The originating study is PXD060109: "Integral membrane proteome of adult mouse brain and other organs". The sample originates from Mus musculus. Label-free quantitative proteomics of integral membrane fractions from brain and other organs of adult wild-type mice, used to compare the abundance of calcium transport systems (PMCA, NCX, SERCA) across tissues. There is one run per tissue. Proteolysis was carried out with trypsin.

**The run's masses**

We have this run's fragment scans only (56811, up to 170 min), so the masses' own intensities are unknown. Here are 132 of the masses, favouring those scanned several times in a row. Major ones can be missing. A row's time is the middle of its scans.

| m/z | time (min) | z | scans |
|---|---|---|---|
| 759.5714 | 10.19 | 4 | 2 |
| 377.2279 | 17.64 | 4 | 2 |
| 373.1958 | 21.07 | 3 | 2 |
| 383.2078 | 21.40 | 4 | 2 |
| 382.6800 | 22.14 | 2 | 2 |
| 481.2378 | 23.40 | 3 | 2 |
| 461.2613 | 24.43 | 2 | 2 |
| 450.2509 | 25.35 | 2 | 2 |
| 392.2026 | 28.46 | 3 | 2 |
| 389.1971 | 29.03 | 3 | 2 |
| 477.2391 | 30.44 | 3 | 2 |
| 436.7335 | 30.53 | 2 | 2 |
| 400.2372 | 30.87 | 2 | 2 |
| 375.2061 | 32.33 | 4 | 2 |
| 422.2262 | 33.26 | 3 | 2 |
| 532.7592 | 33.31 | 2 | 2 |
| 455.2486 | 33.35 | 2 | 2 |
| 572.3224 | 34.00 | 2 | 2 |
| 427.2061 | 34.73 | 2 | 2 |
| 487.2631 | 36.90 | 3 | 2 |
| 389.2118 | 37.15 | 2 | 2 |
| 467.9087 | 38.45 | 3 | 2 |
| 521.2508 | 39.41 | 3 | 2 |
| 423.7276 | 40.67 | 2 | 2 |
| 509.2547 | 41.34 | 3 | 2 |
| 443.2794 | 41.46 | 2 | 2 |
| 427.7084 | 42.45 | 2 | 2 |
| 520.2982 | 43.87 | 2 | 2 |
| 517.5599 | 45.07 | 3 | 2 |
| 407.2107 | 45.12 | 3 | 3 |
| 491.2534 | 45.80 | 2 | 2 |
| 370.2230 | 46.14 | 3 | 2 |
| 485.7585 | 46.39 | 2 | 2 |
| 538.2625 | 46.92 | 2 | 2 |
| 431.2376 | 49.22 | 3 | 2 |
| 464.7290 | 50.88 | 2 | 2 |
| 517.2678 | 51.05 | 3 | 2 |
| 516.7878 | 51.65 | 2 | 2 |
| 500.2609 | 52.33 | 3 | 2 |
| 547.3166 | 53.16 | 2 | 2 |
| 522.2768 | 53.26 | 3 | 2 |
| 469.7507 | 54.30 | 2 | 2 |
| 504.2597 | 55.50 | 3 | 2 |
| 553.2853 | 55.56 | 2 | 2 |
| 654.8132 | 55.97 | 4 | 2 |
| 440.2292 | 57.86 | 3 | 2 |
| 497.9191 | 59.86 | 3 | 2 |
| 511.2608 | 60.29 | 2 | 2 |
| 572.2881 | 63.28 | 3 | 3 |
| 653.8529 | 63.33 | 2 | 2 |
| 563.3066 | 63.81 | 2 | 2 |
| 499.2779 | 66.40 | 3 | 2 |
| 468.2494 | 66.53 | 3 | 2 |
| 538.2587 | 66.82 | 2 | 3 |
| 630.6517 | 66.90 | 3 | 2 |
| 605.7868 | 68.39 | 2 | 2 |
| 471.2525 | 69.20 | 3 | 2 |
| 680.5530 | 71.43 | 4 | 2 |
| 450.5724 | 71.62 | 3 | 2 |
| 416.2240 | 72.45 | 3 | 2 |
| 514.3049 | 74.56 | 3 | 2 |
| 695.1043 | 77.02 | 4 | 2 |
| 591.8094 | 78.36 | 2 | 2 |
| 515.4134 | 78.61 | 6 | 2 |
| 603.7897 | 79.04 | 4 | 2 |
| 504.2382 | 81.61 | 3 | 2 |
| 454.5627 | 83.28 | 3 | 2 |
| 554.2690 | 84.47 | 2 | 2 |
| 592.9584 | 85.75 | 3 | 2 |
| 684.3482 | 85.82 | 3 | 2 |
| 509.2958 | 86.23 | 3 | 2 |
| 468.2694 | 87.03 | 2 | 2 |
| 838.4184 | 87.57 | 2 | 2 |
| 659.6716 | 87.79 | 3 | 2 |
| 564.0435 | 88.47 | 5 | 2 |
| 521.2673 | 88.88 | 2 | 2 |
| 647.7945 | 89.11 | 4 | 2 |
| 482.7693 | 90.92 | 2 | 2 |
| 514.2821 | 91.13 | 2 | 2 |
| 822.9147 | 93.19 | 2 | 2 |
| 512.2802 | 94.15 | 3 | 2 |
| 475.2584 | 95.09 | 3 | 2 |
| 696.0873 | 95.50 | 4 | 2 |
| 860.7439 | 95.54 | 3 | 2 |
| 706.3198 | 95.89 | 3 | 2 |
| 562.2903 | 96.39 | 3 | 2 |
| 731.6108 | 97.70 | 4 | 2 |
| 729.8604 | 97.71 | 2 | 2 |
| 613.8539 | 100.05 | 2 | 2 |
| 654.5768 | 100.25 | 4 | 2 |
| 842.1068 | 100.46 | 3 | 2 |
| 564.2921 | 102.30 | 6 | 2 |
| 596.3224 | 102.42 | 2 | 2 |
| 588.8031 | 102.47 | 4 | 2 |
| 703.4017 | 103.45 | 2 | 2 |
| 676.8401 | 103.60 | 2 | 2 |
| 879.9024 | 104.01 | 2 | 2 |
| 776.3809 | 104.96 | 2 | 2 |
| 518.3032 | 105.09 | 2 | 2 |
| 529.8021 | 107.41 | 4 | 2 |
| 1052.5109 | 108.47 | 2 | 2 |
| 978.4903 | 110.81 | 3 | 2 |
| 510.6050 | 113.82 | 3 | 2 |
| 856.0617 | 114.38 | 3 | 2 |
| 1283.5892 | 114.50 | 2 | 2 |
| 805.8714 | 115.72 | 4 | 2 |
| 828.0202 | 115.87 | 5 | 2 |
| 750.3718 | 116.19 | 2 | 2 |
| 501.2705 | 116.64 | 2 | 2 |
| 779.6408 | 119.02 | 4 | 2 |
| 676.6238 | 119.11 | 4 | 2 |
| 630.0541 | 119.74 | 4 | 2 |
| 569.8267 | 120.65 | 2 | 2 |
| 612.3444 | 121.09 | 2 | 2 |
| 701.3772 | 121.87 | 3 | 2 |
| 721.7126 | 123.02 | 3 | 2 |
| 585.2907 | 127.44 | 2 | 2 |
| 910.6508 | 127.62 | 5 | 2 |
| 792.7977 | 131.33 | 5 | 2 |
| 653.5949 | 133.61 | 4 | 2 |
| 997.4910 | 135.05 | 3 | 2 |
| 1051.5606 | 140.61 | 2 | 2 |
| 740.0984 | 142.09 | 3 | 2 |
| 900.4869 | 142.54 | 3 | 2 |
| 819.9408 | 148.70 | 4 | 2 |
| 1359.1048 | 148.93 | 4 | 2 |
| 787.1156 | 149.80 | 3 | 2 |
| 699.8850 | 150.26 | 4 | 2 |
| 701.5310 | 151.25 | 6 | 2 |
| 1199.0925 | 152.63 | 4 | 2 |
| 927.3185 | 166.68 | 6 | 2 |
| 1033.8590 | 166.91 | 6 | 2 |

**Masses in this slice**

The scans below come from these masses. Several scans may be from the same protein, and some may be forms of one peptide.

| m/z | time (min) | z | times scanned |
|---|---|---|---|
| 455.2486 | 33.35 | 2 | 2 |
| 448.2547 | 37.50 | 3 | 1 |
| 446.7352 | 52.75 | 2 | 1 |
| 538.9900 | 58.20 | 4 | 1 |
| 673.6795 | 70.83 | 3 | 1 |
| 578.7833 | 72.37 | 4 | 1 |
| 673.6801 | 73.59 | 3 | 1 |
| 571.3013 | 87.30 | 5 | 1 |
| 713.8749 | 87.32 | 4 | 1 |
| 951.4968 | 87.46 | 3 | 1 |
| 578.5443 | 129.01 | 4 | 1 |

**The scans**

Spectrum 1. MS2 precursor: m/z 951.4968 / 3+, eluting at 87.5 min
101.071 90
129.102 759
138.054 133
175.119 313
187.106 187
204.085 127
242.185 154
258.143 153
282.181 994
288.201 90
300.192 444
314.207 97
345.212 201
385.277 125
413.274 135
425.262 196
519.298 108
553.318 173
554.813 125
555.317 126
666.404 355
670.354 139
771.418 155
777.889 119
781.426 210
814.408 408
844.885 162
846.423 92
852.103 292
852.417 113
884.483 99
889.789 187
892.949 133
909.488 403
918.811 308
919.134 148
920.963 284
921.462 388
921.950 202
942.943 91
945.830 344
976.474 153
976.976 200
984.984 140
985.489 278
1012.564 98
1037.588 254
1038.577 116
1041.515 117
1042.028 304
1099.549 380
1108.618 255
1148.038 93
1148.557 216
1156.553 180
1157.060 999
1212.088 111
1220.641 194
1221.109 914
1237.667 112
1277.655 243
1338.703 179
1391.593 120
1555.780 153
Top hit: VSLLKDDLQGTQSETEAKQDIQHLR
Match confidence: near certain
Protein: Sarcolemmal membrane-associated protein (Slmap, Q3URD3)
Matched peaks:
101.071 90 Q immonium
129.102 759 ?
138.054 133 ?
175.119 313 y1
187.106 187 b2
204.085 127 ?
242.185 154 LK internal
258.143 153 ?
282.181 994 b3-H2O
288.201 90 y2
300.192 444 b3
314.207 97 SLL internal
345.212 201 ?
385.277 125 a4
413.274 135 b4
425.262 196 y3
519.298 108 y8²⁺
553.318 173 y4
554.813 125 y9²⁺
555.317 126 y9²⁺ isotope
666.404 355 y5
670.354 139 ?
771.418 155 b7
777.889 119 y13²⁺
781.426 210 y6
814.408 408 ?
844.885 162 ?
846.423 92 ?
852.103 292 ?
852.417 113 ?
884.483 99 ?
889.789 187 ?
892.949 133 ?
909.488 403 y7
918.811 308 ?
919.134 148 ?
920.963 284 y16²⁺
921.462 388 y16²⁺ isotope
921.950 202 ?
942.943 91 ?
945.830 344 precursor-NH3³⁺
976.474 153 y17-NH3²⁺
976.976 200 y17-NH3²⁺ isotope
984.984 140 y17²⁺
985.489 278 y17²⁺ isotope
1012.564 98 b9
1037.588 254 y8
1038.577 116 ?
1041.515 117 y18²⁺
1042.028 304 ?
1099.549 380 ?
1108.618 255 y9
1148.038 93 y20-NH3²⁺
1148.557 216 ?
1156.553 180 y20²⁺
1157.060 999 ?
1212.088 111 y21-NH3²⁺
1220.641 194 y10-NH3
1221.109 914 ?
1237.667 112 y10
1277.655 243 ?
1338.703 179 y11
1391.593 120 ?
1555.780 153 ?

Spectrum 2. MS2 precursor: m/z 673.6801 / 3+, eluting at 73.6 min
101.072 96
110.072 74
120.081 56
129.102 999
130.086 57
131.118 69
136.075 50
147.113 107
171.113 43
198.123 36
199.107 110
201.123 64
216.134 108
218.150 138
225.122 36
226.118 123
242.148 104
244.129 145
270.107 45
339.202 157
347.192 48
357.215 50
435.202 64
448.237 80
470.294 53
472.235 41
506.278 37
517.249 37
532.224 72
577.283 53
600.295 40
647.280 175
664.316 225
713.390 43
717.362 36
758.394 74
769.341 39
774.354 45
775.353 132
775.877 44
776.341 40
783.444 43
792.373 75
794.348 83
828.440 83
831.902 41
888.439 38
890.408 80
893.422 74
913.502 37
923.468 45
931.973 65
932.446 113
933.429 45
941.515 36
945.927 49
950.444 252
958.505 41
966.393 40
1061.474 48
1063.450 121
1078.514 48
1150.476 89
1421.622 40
Top hit: (cam)-VSLLKDDLQGTQSETEAK
Match confidence: very likely
Protein: Sarcolemmal membrane-associated protein (Slmap, Q3URD3)
Matched peaks:
101.072 96 Q immonium
110.072 74 ?
120.081 56 ?
129.102 999 a1
130.086 57 y1-NH3
131.118 69 ?
136.075 50 ?
147.113 107 y1
171.113 43 ?
198.123 36 ?
199.107 110 ?
201.123 64 y2-NH3
216.134 108 a2
218.150 138 y2
225.122 36 ?
226.118 123 b2-H2O
242.148 104 LQ internal
244.129 145 b2
270.107 45 ?
339.202 157 b3-H2O
347.192 48 y3
357.215 50 b3
435.202 64 ?
448.237 80 y4
470.294 53 b4
472.235 41 ?
506.278 37 ?
517.249 37 ?
532.224 72 ?
577.283 53 y5
600.295 40 ?
647.280 175 y6-NH3
664.316 225 y6
713.390 43 ?
717.362 36 ?
758.394 74 ?
769.341 39 ?
774.354 45 y7-H2O
775.353 132 y7-NH3
775.877 44 ?
776.341 40 ?
783.444 43 ?
792.373 75 y7
794.348 83 ?
828.440 83 b7
831.902 41 y15²⁺
888.439 38 y16²⁺
890.408 80 ?
893.422 74 y8
913.502 37 ?
923.468 45 y17-NH3²⁺
931.973 65 y17²⁺
932.446 113 y9-H2O
933.429 45 y9-NH3
941.515 36 b8
945.927 49 ?
950.444 252 y9
958.505 41 ?
966.393 40 ?
1061.474 48 y10-NH3
1063.450 121 ?
1078.514 48 y10
1150.476 89 ?
1421.622 40 y13

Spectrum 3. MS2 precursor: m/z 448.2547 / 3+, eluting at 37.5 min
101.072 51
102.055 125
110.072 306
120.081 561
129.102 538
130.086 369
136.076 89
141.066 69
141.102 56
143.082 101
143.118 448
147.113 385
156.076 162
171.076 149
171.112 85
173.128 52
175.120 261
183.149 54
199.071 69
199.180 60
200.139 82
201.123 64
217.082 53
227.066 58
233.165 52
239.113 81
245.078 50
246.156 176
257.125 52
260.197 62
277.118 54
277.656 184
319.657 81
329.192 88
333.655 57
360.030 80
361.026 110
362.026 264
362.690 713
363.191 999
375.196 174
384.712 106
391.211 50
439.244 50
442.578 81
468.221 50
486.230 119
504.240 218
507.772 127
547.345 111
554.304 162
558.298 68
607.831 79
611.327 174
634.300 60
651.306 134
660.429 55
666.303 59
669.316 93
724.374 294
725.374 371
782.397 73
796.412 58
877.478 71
Top hit: KVTHGC(cam)IVSTIK
Match confidence: near certain
Protein: Sarcolemmal membrane-associated protein (Slmap, Q3URD3)
Matched peaks:
101.072 51 ?
102.055 125 ?
110.072 306 H immonium
120.081 561 ?
129.102 538 y1-H2O
130.086 369 y1-NH3
136.076 89 ?
141.066 69 ?
141.102 56 ?
143.082 101 ?
143.118 448 ?
147.113 385 y1
156.076 162 ?
171.076 149 ?
171.112 85 ?
173.128 52 ?
175.120 261 ?
183.149 54 ?
199.071 69 ?
199.180 60 ?
200.139 82 ?
201.123 64 ?
217.082 53 ?
227.066 58 ?
233.165 52 ?
239.113 81 ?
245.078 50 ?
246.156 176 ?
257.125 52 ?
260.197 62 y2
277.118 54 ?
277.656 184 ?
319.657 81 ?
329.192 88 ?
333.655 57 b6-NH3²⁺
360.030 80 ?
361.026 110 ?
362.026 264 ?
362.690 713 ?
363.191 999 ?
375.196 174 ?
384.712 106 ?
391.211 50 ?
439.244 50 y8²⁺
442.578 81 precursor-NH3³⁺
468.221 50 ?
486.230 119 ?
504.240 218 ?
507.772 127 y9²⁺
547.345 111 y5
554.304 162 ?
558.298 68 y10²⁺
607.831 79 y11²⁺
611.327 174 ?
634.300 60 ?
651.306 134 ?
660.429 55 y6
666.303 59 b6-NH3
669.316 93 ?
724.374 294 ?
725.374 371 ?
782.397 73 ?
796.412 58 b7
877.478 71 y8

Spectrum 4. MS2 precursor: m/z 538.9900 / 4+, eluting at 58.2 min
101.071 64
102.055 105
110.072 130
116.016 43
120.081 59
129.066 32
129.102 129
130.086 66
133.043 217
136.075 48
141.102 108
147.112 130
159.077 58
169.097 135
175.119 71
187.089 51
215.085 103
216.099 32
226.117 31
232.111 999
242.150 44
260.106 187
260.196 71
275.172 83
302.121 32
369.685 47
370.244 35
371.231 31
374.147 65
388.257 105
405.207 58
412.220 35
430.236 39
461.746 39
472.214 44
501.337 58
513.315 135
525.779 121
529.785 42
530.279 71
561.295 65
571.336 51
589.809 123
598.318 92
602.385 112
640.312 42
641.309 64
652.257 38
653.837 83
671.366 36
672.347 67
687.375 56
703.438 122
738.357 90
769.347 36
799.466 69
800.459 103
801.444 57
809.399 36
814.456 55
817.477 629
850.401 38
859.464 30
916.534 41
Top hit: unidentified
Part of the spectrum fits: C(cam)VNTTLQIK (2+), giving y1 147.11, b2 260.11, y2 260.20, b3 374.15, y3 388.26, y4 501.34, y5 602.39, y6 703.44, y7 817.48

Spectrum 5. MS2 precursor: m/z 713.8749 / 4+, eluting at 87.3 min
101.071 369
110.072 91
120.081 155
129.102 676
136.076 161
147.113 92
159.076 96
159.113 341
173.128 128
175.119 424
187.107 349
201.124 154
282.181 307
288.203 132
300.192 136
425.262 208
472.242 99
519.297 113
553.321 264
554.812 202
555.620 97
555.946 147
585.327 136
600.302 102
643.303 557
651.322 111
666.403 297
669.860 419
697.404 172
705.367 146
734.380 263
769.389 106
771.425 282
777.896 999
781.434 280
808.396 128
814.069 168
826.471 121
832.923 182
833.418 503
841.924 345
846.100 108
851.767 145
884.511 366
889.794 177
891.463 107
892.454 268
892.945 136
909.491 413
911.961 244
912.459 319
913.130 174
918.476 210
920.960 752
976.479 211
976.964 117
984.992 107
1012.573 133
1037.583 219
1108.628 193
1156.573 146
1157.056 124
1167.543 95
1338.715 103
Same neutral mass as scan 1, at another charge and at about the same time. The peaks in common include scan 1's y8²⁺, y9, y9²⁺, y11, y13²⁺, y16²⁺, y17²⁺ and y20²⁺.
Top hit: VSLLKDDLQGTQSETEAKQDIQHLR
Match confidence: near certain
Protein: Sarcolemmal membrane-associated protein (Slmap, Q3URD3)
Matched peaks:
101.071 369 Q immonium
110.072 91 H immonium
120.081 155 ?
129.102 676 ?
136.076 161 ?
147.113 92 ?
159.076 96 GT internal
159.113 341 a2
173.128 128 SL-CO internal
175.119 424 y1
187.107 349 b2
201.124 154 SL internal
282.181 307 b3-H2O
288.203 132 y2
300.192 136 b3
425.262 208 y3
472.242 99 LKDD internal
519.297 113 y8²⁺
553.321 264 y4
554.812 202 y9²⁺
555.620 97 ?
555.946 147 ?
585.327 136 ?
600.302 102 ?
643.303 557 ?
651.322 111 ?
666.403 297 y5
669.860 419 y11²⁺
697.404 172 ?
705.367 146 ?
734.380 263 y12²⁺
769.389 106 y13-NH3²⁺
771.425 282 b7
777.896 999 y13²⁺
781.434 280 y6
808.396 128 ?
814.069 168 y21³⁺
826.471 121 ?
832.923 182 y14-H2O²⁺
833.418 503 y14-NH3²⁺
841.924 345 y14²⁺
846.100 108 ?
851.767 145 y22³⁺
884.511 366 b8
889.794 177 ?
891.463 107 ?
892.454 268 y15²⁺
892.945 136 ?
909.491 413 y7
911.961 244 y16-H2O²⁺
912.459 319 y16-NH3²⁺
913.130 174 ?
918.476 210 y24³⁺
920.960 752 y16²⁺
976.479 211 y17-NH3²⁺
976.964 117 ?
984.992 107 y17²⁺
1012.573 133 b9
1037.583 219 y8
1108.628 193 y9
1156.573 146 y20²⁺
1157.056 124 ?
1167.543 95 ?
1338.715 103 y11

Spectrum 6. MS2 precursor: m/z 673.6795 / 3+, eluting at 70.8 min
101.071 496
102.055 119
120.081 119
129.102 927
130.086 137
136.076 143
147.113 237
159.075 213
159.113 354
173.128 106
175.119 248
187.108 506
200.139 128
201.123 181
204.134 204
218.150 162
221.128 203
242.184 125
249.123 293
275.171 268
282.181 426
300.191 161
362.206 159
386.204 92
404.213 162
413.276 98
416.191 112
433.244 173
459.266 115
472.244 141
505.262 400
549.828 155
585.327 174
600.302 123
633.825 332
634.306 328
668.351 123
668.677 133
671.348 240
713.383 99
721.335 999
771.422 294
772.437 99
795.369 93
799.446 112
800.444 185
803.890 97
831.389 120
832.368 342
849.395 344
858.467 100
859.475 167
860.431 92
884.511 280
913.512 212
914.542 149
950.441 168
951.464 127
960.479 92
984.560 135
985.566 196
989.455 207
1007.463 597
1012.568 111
Compared with scan 1, this peptide measures about 833.45 Da lighter. Recurring here: that scan's b2, b3, b4, b7 and b9. Shifted by that mass: scan 1's y10 to 404.21 (y3 here), y11 to 505.26 (y4 here).
Top hit: VSLLKDDLQGTQSETE(cam)AK
Match confidence: likely
Protein: Sarcolemmal membrane-associated protein (Slmap, Q3URD3), if the peptide is right
Matched peaks:
101.071 496 Q immonium
102.055 119 E immonium
120.081 119 ?
129.102 927 y1-H2O
130.086 137 y1-NH3
136.076 143 ?
147.113 237 y1
159.075 213 GT internal
159.113 354 a2
173.128 106 ?
175.119 248 ?
187.108 506 b2
200.139 128 y2-H2O
201.123 181 y2-NH3
204.134 204 ?
218.150 162 y2
221.128 203 ?
242.184 125 LK internal
249.123 293 ?
275.171 268 ?
282.181 426 b3-H2O
300.191 161 b3
362.206 159 ?
386.204 92 y3-H2O
404.213 162 y3
413.276 98 b4
416.191 112 y7-H2O²⁺
433.244 173 ?
459.266 115 ?
472.244 141 ?
505.262 400 y4
549.828 155 ?
585.327 174 ?
600.302 123 ?
633.825 332 ?
634.306 328 y5
668.351 123 ?
668.677 133 ?
671.348 240 ?
713.383 99 ?
721.335 999 y6
771.422 294 b7
772.437 99 ?
795.369 93 y14-NH3²⁺
799.446 112 ?
800.444 185 ?
803.890 97 ?
831.389 120 y7-H2O
832.368 342 y7-NH3
849.395 344 y7
858.467 100 ?
859.475 167 ?
860.431 92 y15²⁺
884.511 280 b8
913.512 212 ?
914.542 149 ?
950.441 168 y8
951.464 127 ?
960.479 92 y17²⁺
984.560 135 ?
985.566 196 ?
989.455 207 y9-H2O
1007.463 597 y9
1012.568 111 b9

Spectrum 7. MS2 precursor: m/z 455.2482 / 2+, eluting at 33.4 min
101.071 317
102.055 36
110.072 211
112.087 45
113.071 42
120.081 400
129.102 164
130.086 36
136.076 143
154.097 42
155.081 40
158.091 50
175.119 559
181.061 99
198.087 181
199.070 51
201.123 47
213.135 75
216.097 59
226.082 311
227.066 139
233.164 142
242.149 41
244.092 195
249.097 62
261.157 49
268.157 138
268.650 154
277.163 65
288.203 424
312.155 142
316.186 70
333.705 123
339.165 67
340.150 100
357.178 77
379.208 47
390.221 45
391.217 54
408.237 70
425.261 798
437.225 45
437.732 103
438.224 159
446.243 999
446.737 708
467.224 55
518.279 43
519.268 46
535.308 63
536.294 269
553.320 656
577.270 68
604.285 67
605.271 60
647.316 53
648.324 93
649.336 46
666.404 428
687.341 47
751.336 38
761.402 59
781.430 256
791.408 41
Against scan 1, the neutral mass is about 1942.99 Da lighter. Shared peaks include scan 1's y1, y2, y3, y4, y5 and y6.
Top hit: QDIQHLR
Match confidence: near certain
Protein: Sarcolemmal membrane-associated protein (Slmap, Q3URD3)
Matched peaks:
101.071 317 a1
102.055 36 ?
110.072 211 H immonium
112.087 45 R-NH3 immonium
113.071 42 ?
120.081 400 ?
129.102 164 ?
130.086 36 ?
136.076 143 ?
154.097 42 ?
155.081 40 ?
158.091 50 y1-NH3
175.119 559 y1
181.061 99 ?
198.087 181 ?
199.070 51 ?
201.123 47 ?
213.135 75 ?
216.097 59 a2
226.082 311 b2-H2O
227.066 139 b2-NH3
233.164 142 ?
242.149 41 IQ internal
244.092 195 b2
249.097 62 ?
261.157 49 ?
268.157 138 ?
268.650 154 y4-NH3²⁺
277.163 65 y4²⁺
288.203 424 y2
312.155 142 ?
316.186 70 ?
333.705 123 y5²⁺
339.165 67 b3-H2O
340.150 100 b3-NH3
357.178 77 b3
379.208 47 IQH internal
390.221 45 ?
391.217 54 y6²⁺
408.237 70 y3-NH3
425.261 798 y3
437.225 45 ?
437.732 103 ?
438.224 159 ?
446.243 999 precursor-H2O²⁺
446.737 708 precursor-NH3²⁺
467.224 55 b4-H2O
518.279 43 ?
519.268 46 ?
535.308 63 y4-H2O
536.294 269 y4-NH3
553.320 656 y4
577.270 68 ?
604.285 67 b5-H2O
605.271 60 b5-NH3
647.316 53 ?
648.324 93 ?
649.336 46 ?
666.404 428 y5
687.341 47 ?
751.336 38 ?
761.402 59 ?
781.430 256 y6
791.408 41 ?

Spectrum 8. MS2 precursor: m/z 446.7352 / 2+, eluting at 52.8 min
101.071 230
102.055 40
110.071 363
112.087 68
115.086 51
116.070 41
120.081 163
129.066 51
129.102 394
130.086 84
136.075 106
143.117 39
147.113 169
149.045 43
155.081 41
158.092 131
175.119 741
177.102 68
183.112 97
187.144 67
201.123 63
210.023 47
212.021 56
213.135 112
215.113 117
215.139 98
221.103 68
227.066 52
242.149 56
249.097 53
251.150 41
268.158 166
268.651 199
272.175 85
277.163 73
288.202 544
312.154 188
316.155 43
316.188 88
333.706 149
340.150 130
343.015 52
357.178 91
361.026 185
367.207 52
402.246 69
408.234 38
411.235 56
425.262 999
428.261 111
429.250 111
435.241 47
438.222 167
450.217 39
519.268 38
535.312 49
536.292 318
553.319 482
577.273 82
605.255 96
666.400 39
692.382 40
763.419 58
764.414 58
Against scan 7, the neutral mass is about 17.03 Da lighter. Recurring here: scan 7's y1, y2, y3, y4, y4²⁺, y5 and y5²⁺. Moved by the same mass: that scan's b2 to 227.07, b3 to 340.15.
Top hit: (pyro)-QDIQHLR
Match confidence: near certain
Protein: Sarcolemmal membrane-associated protein (Slmap, Q3URD3)
Matched peaks:
101.071 230 Q immonium
102.055 40 ?
110.071 363 H immonium
112.087 68 R-NH3 immonium
115.086 51 ?
116.070 41 ?
120.081 163 ?
129.066 51 ?
129.102 394 ?
130.086 84 ?
136.075 106 ?
143.117 39 ?
147.113 169 ?
149.045 43 ?
155.081 41 ?
158.092 131 y1-NH3
175.119 741 y1
177.102 68 ?
183.112 97 ?
187.144 67 ?
201.123 63 ?
210.023 47 ?
212.021 56 ?
213.135 112 ?
215.113 117 ?
215.139 98 ?
221.103 68 ?
227.066 52 b2
242.149 56 IQ internal
249.097 53 ?
251.150 41 HL internal
268.158 166 ?
268.651 199 y4-NH3²⁺
272.175 85 ?
277.163 73 y4²⁺
288.202 544 y2
312.154 188 a3
316.155 43 ?
316.188 88 ?
333.706 149 y5²⁺
340.150 130 b3
343.015 52 ?
357.178 91 DIQ internal
361.026 185 ?
367.207 52 ?
402.246 69 ?
408.234 38 y3-NH3
411.235 56 ?
425.262 999 y3
428.261 111 ?
429.250 111 ?
435.241 47 ?
438.222 167 precursor-NH3²⁺
450.217 39 ?
519.268 38 ?
535.312 49 y4-H2O
536.292 318 y4-NH3
553.319 482 y4
577.273 82 ?
605.255 96 ?
666.400 39 y5
692.382 40 ?
763.419 58 y6-H2O
764.414 58 ?

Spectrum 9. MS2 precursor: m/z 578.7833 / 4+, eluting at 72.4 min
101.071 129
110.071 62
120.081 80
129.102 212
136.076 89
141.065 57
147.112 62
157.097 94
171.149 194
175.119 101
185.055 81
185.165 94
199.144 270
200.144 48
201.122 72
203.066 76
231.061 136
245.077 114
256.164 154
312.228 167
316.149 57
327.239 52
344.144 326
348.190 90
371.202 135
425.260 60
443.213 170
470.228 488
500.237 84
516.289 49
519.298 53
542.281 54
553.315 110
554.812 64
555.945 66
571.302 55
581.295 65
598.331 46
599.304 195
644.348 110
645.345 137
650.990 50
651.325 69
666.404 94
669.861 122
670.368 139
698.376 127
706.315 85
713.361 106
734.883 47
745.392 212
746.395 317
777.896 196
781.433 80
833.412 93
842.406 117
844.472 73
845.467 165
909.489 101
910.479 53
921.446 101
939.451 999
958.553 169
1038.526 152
Compared with scan 1, this peptide measures about 540.36 Da lighter. The peaks in common include that scan's y3, y4, y5, y6, y7, y8²⁺, y9²⁺ and y13²⁺.
Top hit: DDLQGTQSETEAKQDIQHLR
Match confidence: near certain
Protein: Sarcolemmal membrane-associated protein (Slmap, Q3URD3)
Matched peaks:
101.071 129 Q immonium
110.071 62 H immonium
120.081 80 ?
129.102 212 ?
136.076 89 ?
141.065 57 ?
147.112 62 ?
157.097 94 ?
171.149 194 ?
175.119 101 y1
185.055 81 ?
185.165 94 ?
199.144 270 ?
200.144 48 ?
201.122 72 ?
203.066 76 a2
231.061 136 b2
245.077 114 ?
256.164 154 ?
312.228 167 ?
316.149 57 a3
327.239 52 ?
344.144 326 b3
348.190 90 ?
371.202 135 ?
425.260 60 y3
443.213 170 ?
470.228 488 ?
500.237 84 ?
516.289 49 ?
519.298 53 y8²⁺
542.281 54 ?
553.315 110 y4
554.812 64 y9²⁺
555.945 66 ?
571.302 55 ?
581.295 65 ?
598.331 46 ?
599.304 195 ?
644.348 110 ?
645.345 137 ?
650.990 50 ?
651.325 69 ?
666.404 94 y5
669.861 122 y11²⁺
670.368 139 y11²⁺ isotope
698.376 127 ?
706.315 85 ?
713.361 106 ?
734.883 47 ?
745.392 212 ?
746.395 317 ?
777.896 196 y13²⁺
781.433 80 y6
833.412 93 y14-NH3²⁺
842.406 117 ?
844.472 73 ?
845.467 165 ?
909.489 101 y7
910.479 53 ?
921.446 101 ?
939.451 999 ?
958.553 169 ?
1038.526 152 ?
Likely also present: VGVVDEVVPEDQVHSK (3+), giving y1 147.11, b2 157.10, b3 256.16, y3 371.20, y5 598.33, b6 599.30, b7 698.38, y6 713.36, y7 842.41, y8 939.45, y9 1038.53

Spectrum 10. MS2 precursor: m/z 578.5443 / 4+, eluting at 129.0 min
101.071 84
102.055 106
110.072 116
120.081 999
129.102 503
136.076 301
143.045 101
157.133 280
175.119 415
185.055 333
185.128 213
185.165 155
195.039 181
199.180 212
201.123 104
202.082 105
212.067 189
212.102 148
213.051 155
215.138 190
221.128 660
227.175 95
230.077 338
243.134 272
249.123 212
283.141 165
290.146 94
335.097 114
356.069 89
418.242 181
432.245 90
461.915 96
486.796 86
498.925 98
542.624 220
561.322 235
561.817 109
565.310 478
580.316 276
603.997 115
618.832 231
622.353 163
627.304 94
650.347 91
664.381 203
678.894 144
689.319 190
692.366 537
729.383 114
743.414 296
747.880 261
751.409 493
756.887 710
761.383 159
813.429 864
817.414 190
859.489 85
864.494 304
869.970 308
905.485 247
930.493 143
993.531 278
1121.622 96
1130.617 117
Top hit: DNNGTALLEFDKELSVFKDR
Match confidence: near certain
Protein: Inositol polyphosphate-5-phosphatase A (Inpp5a, Q7TNC9)
Matched peaks:
101.071 84 ?
102.055 106 E immonium
110.072 116 ?
120.081 999 F immonium
129.102 503 ?
136.076 301 ?
143.045 101 ?
157.133 280 AL-CO internal
175.119 415 y1
185.055 333 ?
185.128 213 AL internal
185.165 155 ?
195.039 181 ?
199.180 212 LL-CO internal
201.123 104 LS internal
202.082 105 a2
212.067 189 b2-H2O
212.102 148 ?
213.051 155 b2-NH3
215.138 190 LE-CO internal
221.128 660 ?
227.175 95 LL internal
230.077 338 b2
243.134 272 LE internal
249.123 212 ?
283.141 165 ?
290.146 94 y2
335.097 114 ?
356.069 89 ?
418.242 181 y3
432.245 90 ?
461.915 96 y11³⁺
486.796 86 ?
498.925 98 ?
542.624 220 y13³⁺
561.322 235 y9²⁺
561.817 109 ?
565.310 478 y4
580.316 276 y14³⁺
603.997 115 y15³⁺
618.832 231 y10²⁺
622.353 163 ?
627.304 94 ?
650.347 91 ?
664.381 203 y5
678.894 144 ?
689.319 190 ?
692.366 537 y11²⁺
729.383 114 ?
743.414 296 ?
747.880 261 y12-H2O²⁺
751.409 493 y6
756.887 710 y12²⁺
761.383 159 ?
813.429 864 y13²⁺
817.414 190 ?
859.489 85 ?
864.494 304 y7
869.970 308 y14²⁺
905.485 247 y15²⁺
930.493 143 ?
993.531 278 y8
1121.622 96 y9
1130.617 117 ?

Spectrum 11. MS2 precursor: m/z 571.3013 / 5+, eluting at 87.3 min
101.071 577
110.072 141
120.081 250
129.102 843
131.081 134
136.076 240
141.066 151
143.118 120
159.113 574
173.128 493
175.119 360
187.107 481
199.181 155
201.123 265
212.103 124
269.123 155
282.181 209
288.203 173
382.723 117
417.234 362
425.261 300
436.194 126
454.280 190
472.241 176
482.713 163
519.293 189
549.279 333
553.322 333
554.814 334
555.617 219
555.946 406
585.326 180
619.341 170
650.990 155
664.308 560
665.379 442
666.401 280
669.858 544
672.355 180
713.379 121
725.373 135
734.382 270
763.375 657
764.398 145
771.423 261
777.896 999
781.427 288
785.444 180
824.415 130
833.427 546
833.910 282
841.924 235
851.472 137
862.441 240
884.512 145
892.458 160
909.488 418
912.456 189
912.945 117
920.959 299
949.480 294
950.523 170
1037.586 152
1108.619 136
Same neutral mass as scan 5, at another charge and at about the same time. Shared peaks include scan 5's y9, y9²⁺, y11²⁺, y12²⁺, y13²⁺, y14²⁺, y15²⁺ and y16²⁺.
Top hit: VSLLKDDLQGTQSETEAKQDIQHLR
Match confidence: near certain
Protein: Sarcolemmal membrane-associated protein (Slmap, Q3URD3)
Matched peaks:
101.071 577 Q immonium
110.072 141 H immonium
120.081 250 ?
129.102 843 ?
131.081 134 ?
136.076 240 ?
141.066 151 ?
143.118 120 ?
159.113 574 a2
173.128 493 SL-CO internal
175.119 360 y1
187.107 481 b2
199.181 155 ?
201.123 265 SL internal
212.103 124 ?
269.123 155 ?
282.181 209 b3-H2O
288.203 173 y2
382.723 117 ?
417.234 362 ?
425.261 300 y3
436.194 126 ?
454.280 190 ?
472.241 176 LKDD internal
482.713 163 ?
519.293 189 y8²⁺
549.279 333 ?
553.322 333 y4
554.814 334 y9²⁺
555.617 219 ?
555.946 406 ?
585.326 180 ?
619.341 170 y10²⁺
650.990 155 ?
664.308 560 ?
665.379 442 ?
666.401 280 y5
669.858 544 y11²⁺
672.355 180 ?
713.379 121 ?
725.373 135 y12-H2O²⁺
734.382 270 y12²⁺
763.375 657 ?
764.398 145 y6-NH3
771.423 261 b7
777.896 999 y13²⁺
781.427 288 y6
785.444 180 ?
824.415 130 ?
833.427 546 ?
833.910 282 ?
841.924 235 y14²⁺
851.472 137 ?
862.441 240 ?
884.512 145 b8
892.458 160 y15²⁺
909.488 418 y7
912.456 189 y16-NH3²⁺
912.945 117 ?
920.959 299 y16²⁺
949.480 294 ?
950.523 170 ?
1037.586 152 y8
1108.619 136 y9

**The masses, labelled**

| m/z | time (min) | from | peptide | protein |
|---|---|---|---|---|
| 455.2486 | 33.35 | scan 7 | QDIQHLR | Slmap |
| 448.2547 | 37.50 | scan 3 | KVTHGC(cam)IVSTIK | Slmap |
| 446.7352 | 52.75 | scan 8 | (pyro)-QDIQHLR | Slmap |
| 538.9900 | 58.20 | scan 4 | unknown | - |
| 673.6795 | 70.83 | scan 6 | VSLLKDDLQGTQSETE(cam)AK (uncertain) | Slmap, if the peptide is right |
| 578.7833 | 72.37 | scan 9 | DDLQGTQSETEAKQDIQHLR | Slmap |
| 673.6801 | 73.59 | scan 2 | (cam)-VSLLKDDLQGTQSETEAK | Slmap |
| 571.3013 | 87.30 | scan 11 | VSLLKDDLQGTQSETEAKQDIQHLR | Slmap |
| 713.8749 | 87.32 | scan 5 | VSLLKDDLQGTQSETEAKQDIQHLR | Slmap |
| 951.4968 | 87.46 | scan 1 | VSLLKDDLQGTQSETEAKQDIQHLR | Slmap |
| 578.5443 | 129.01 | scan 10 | DNNGTALLEFDKELSVFKDR | Inpp5a |

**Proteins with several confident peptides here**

- Scans 1, 2, 3, 5, 7, 8, 9 and 11: 5 peptides of Sarcolemmal membrane-associated protein (Slmap, Q3URD3). These scans cover residues 115-126 and 496-520 of its 845 residues. Scan 6 may belong here too.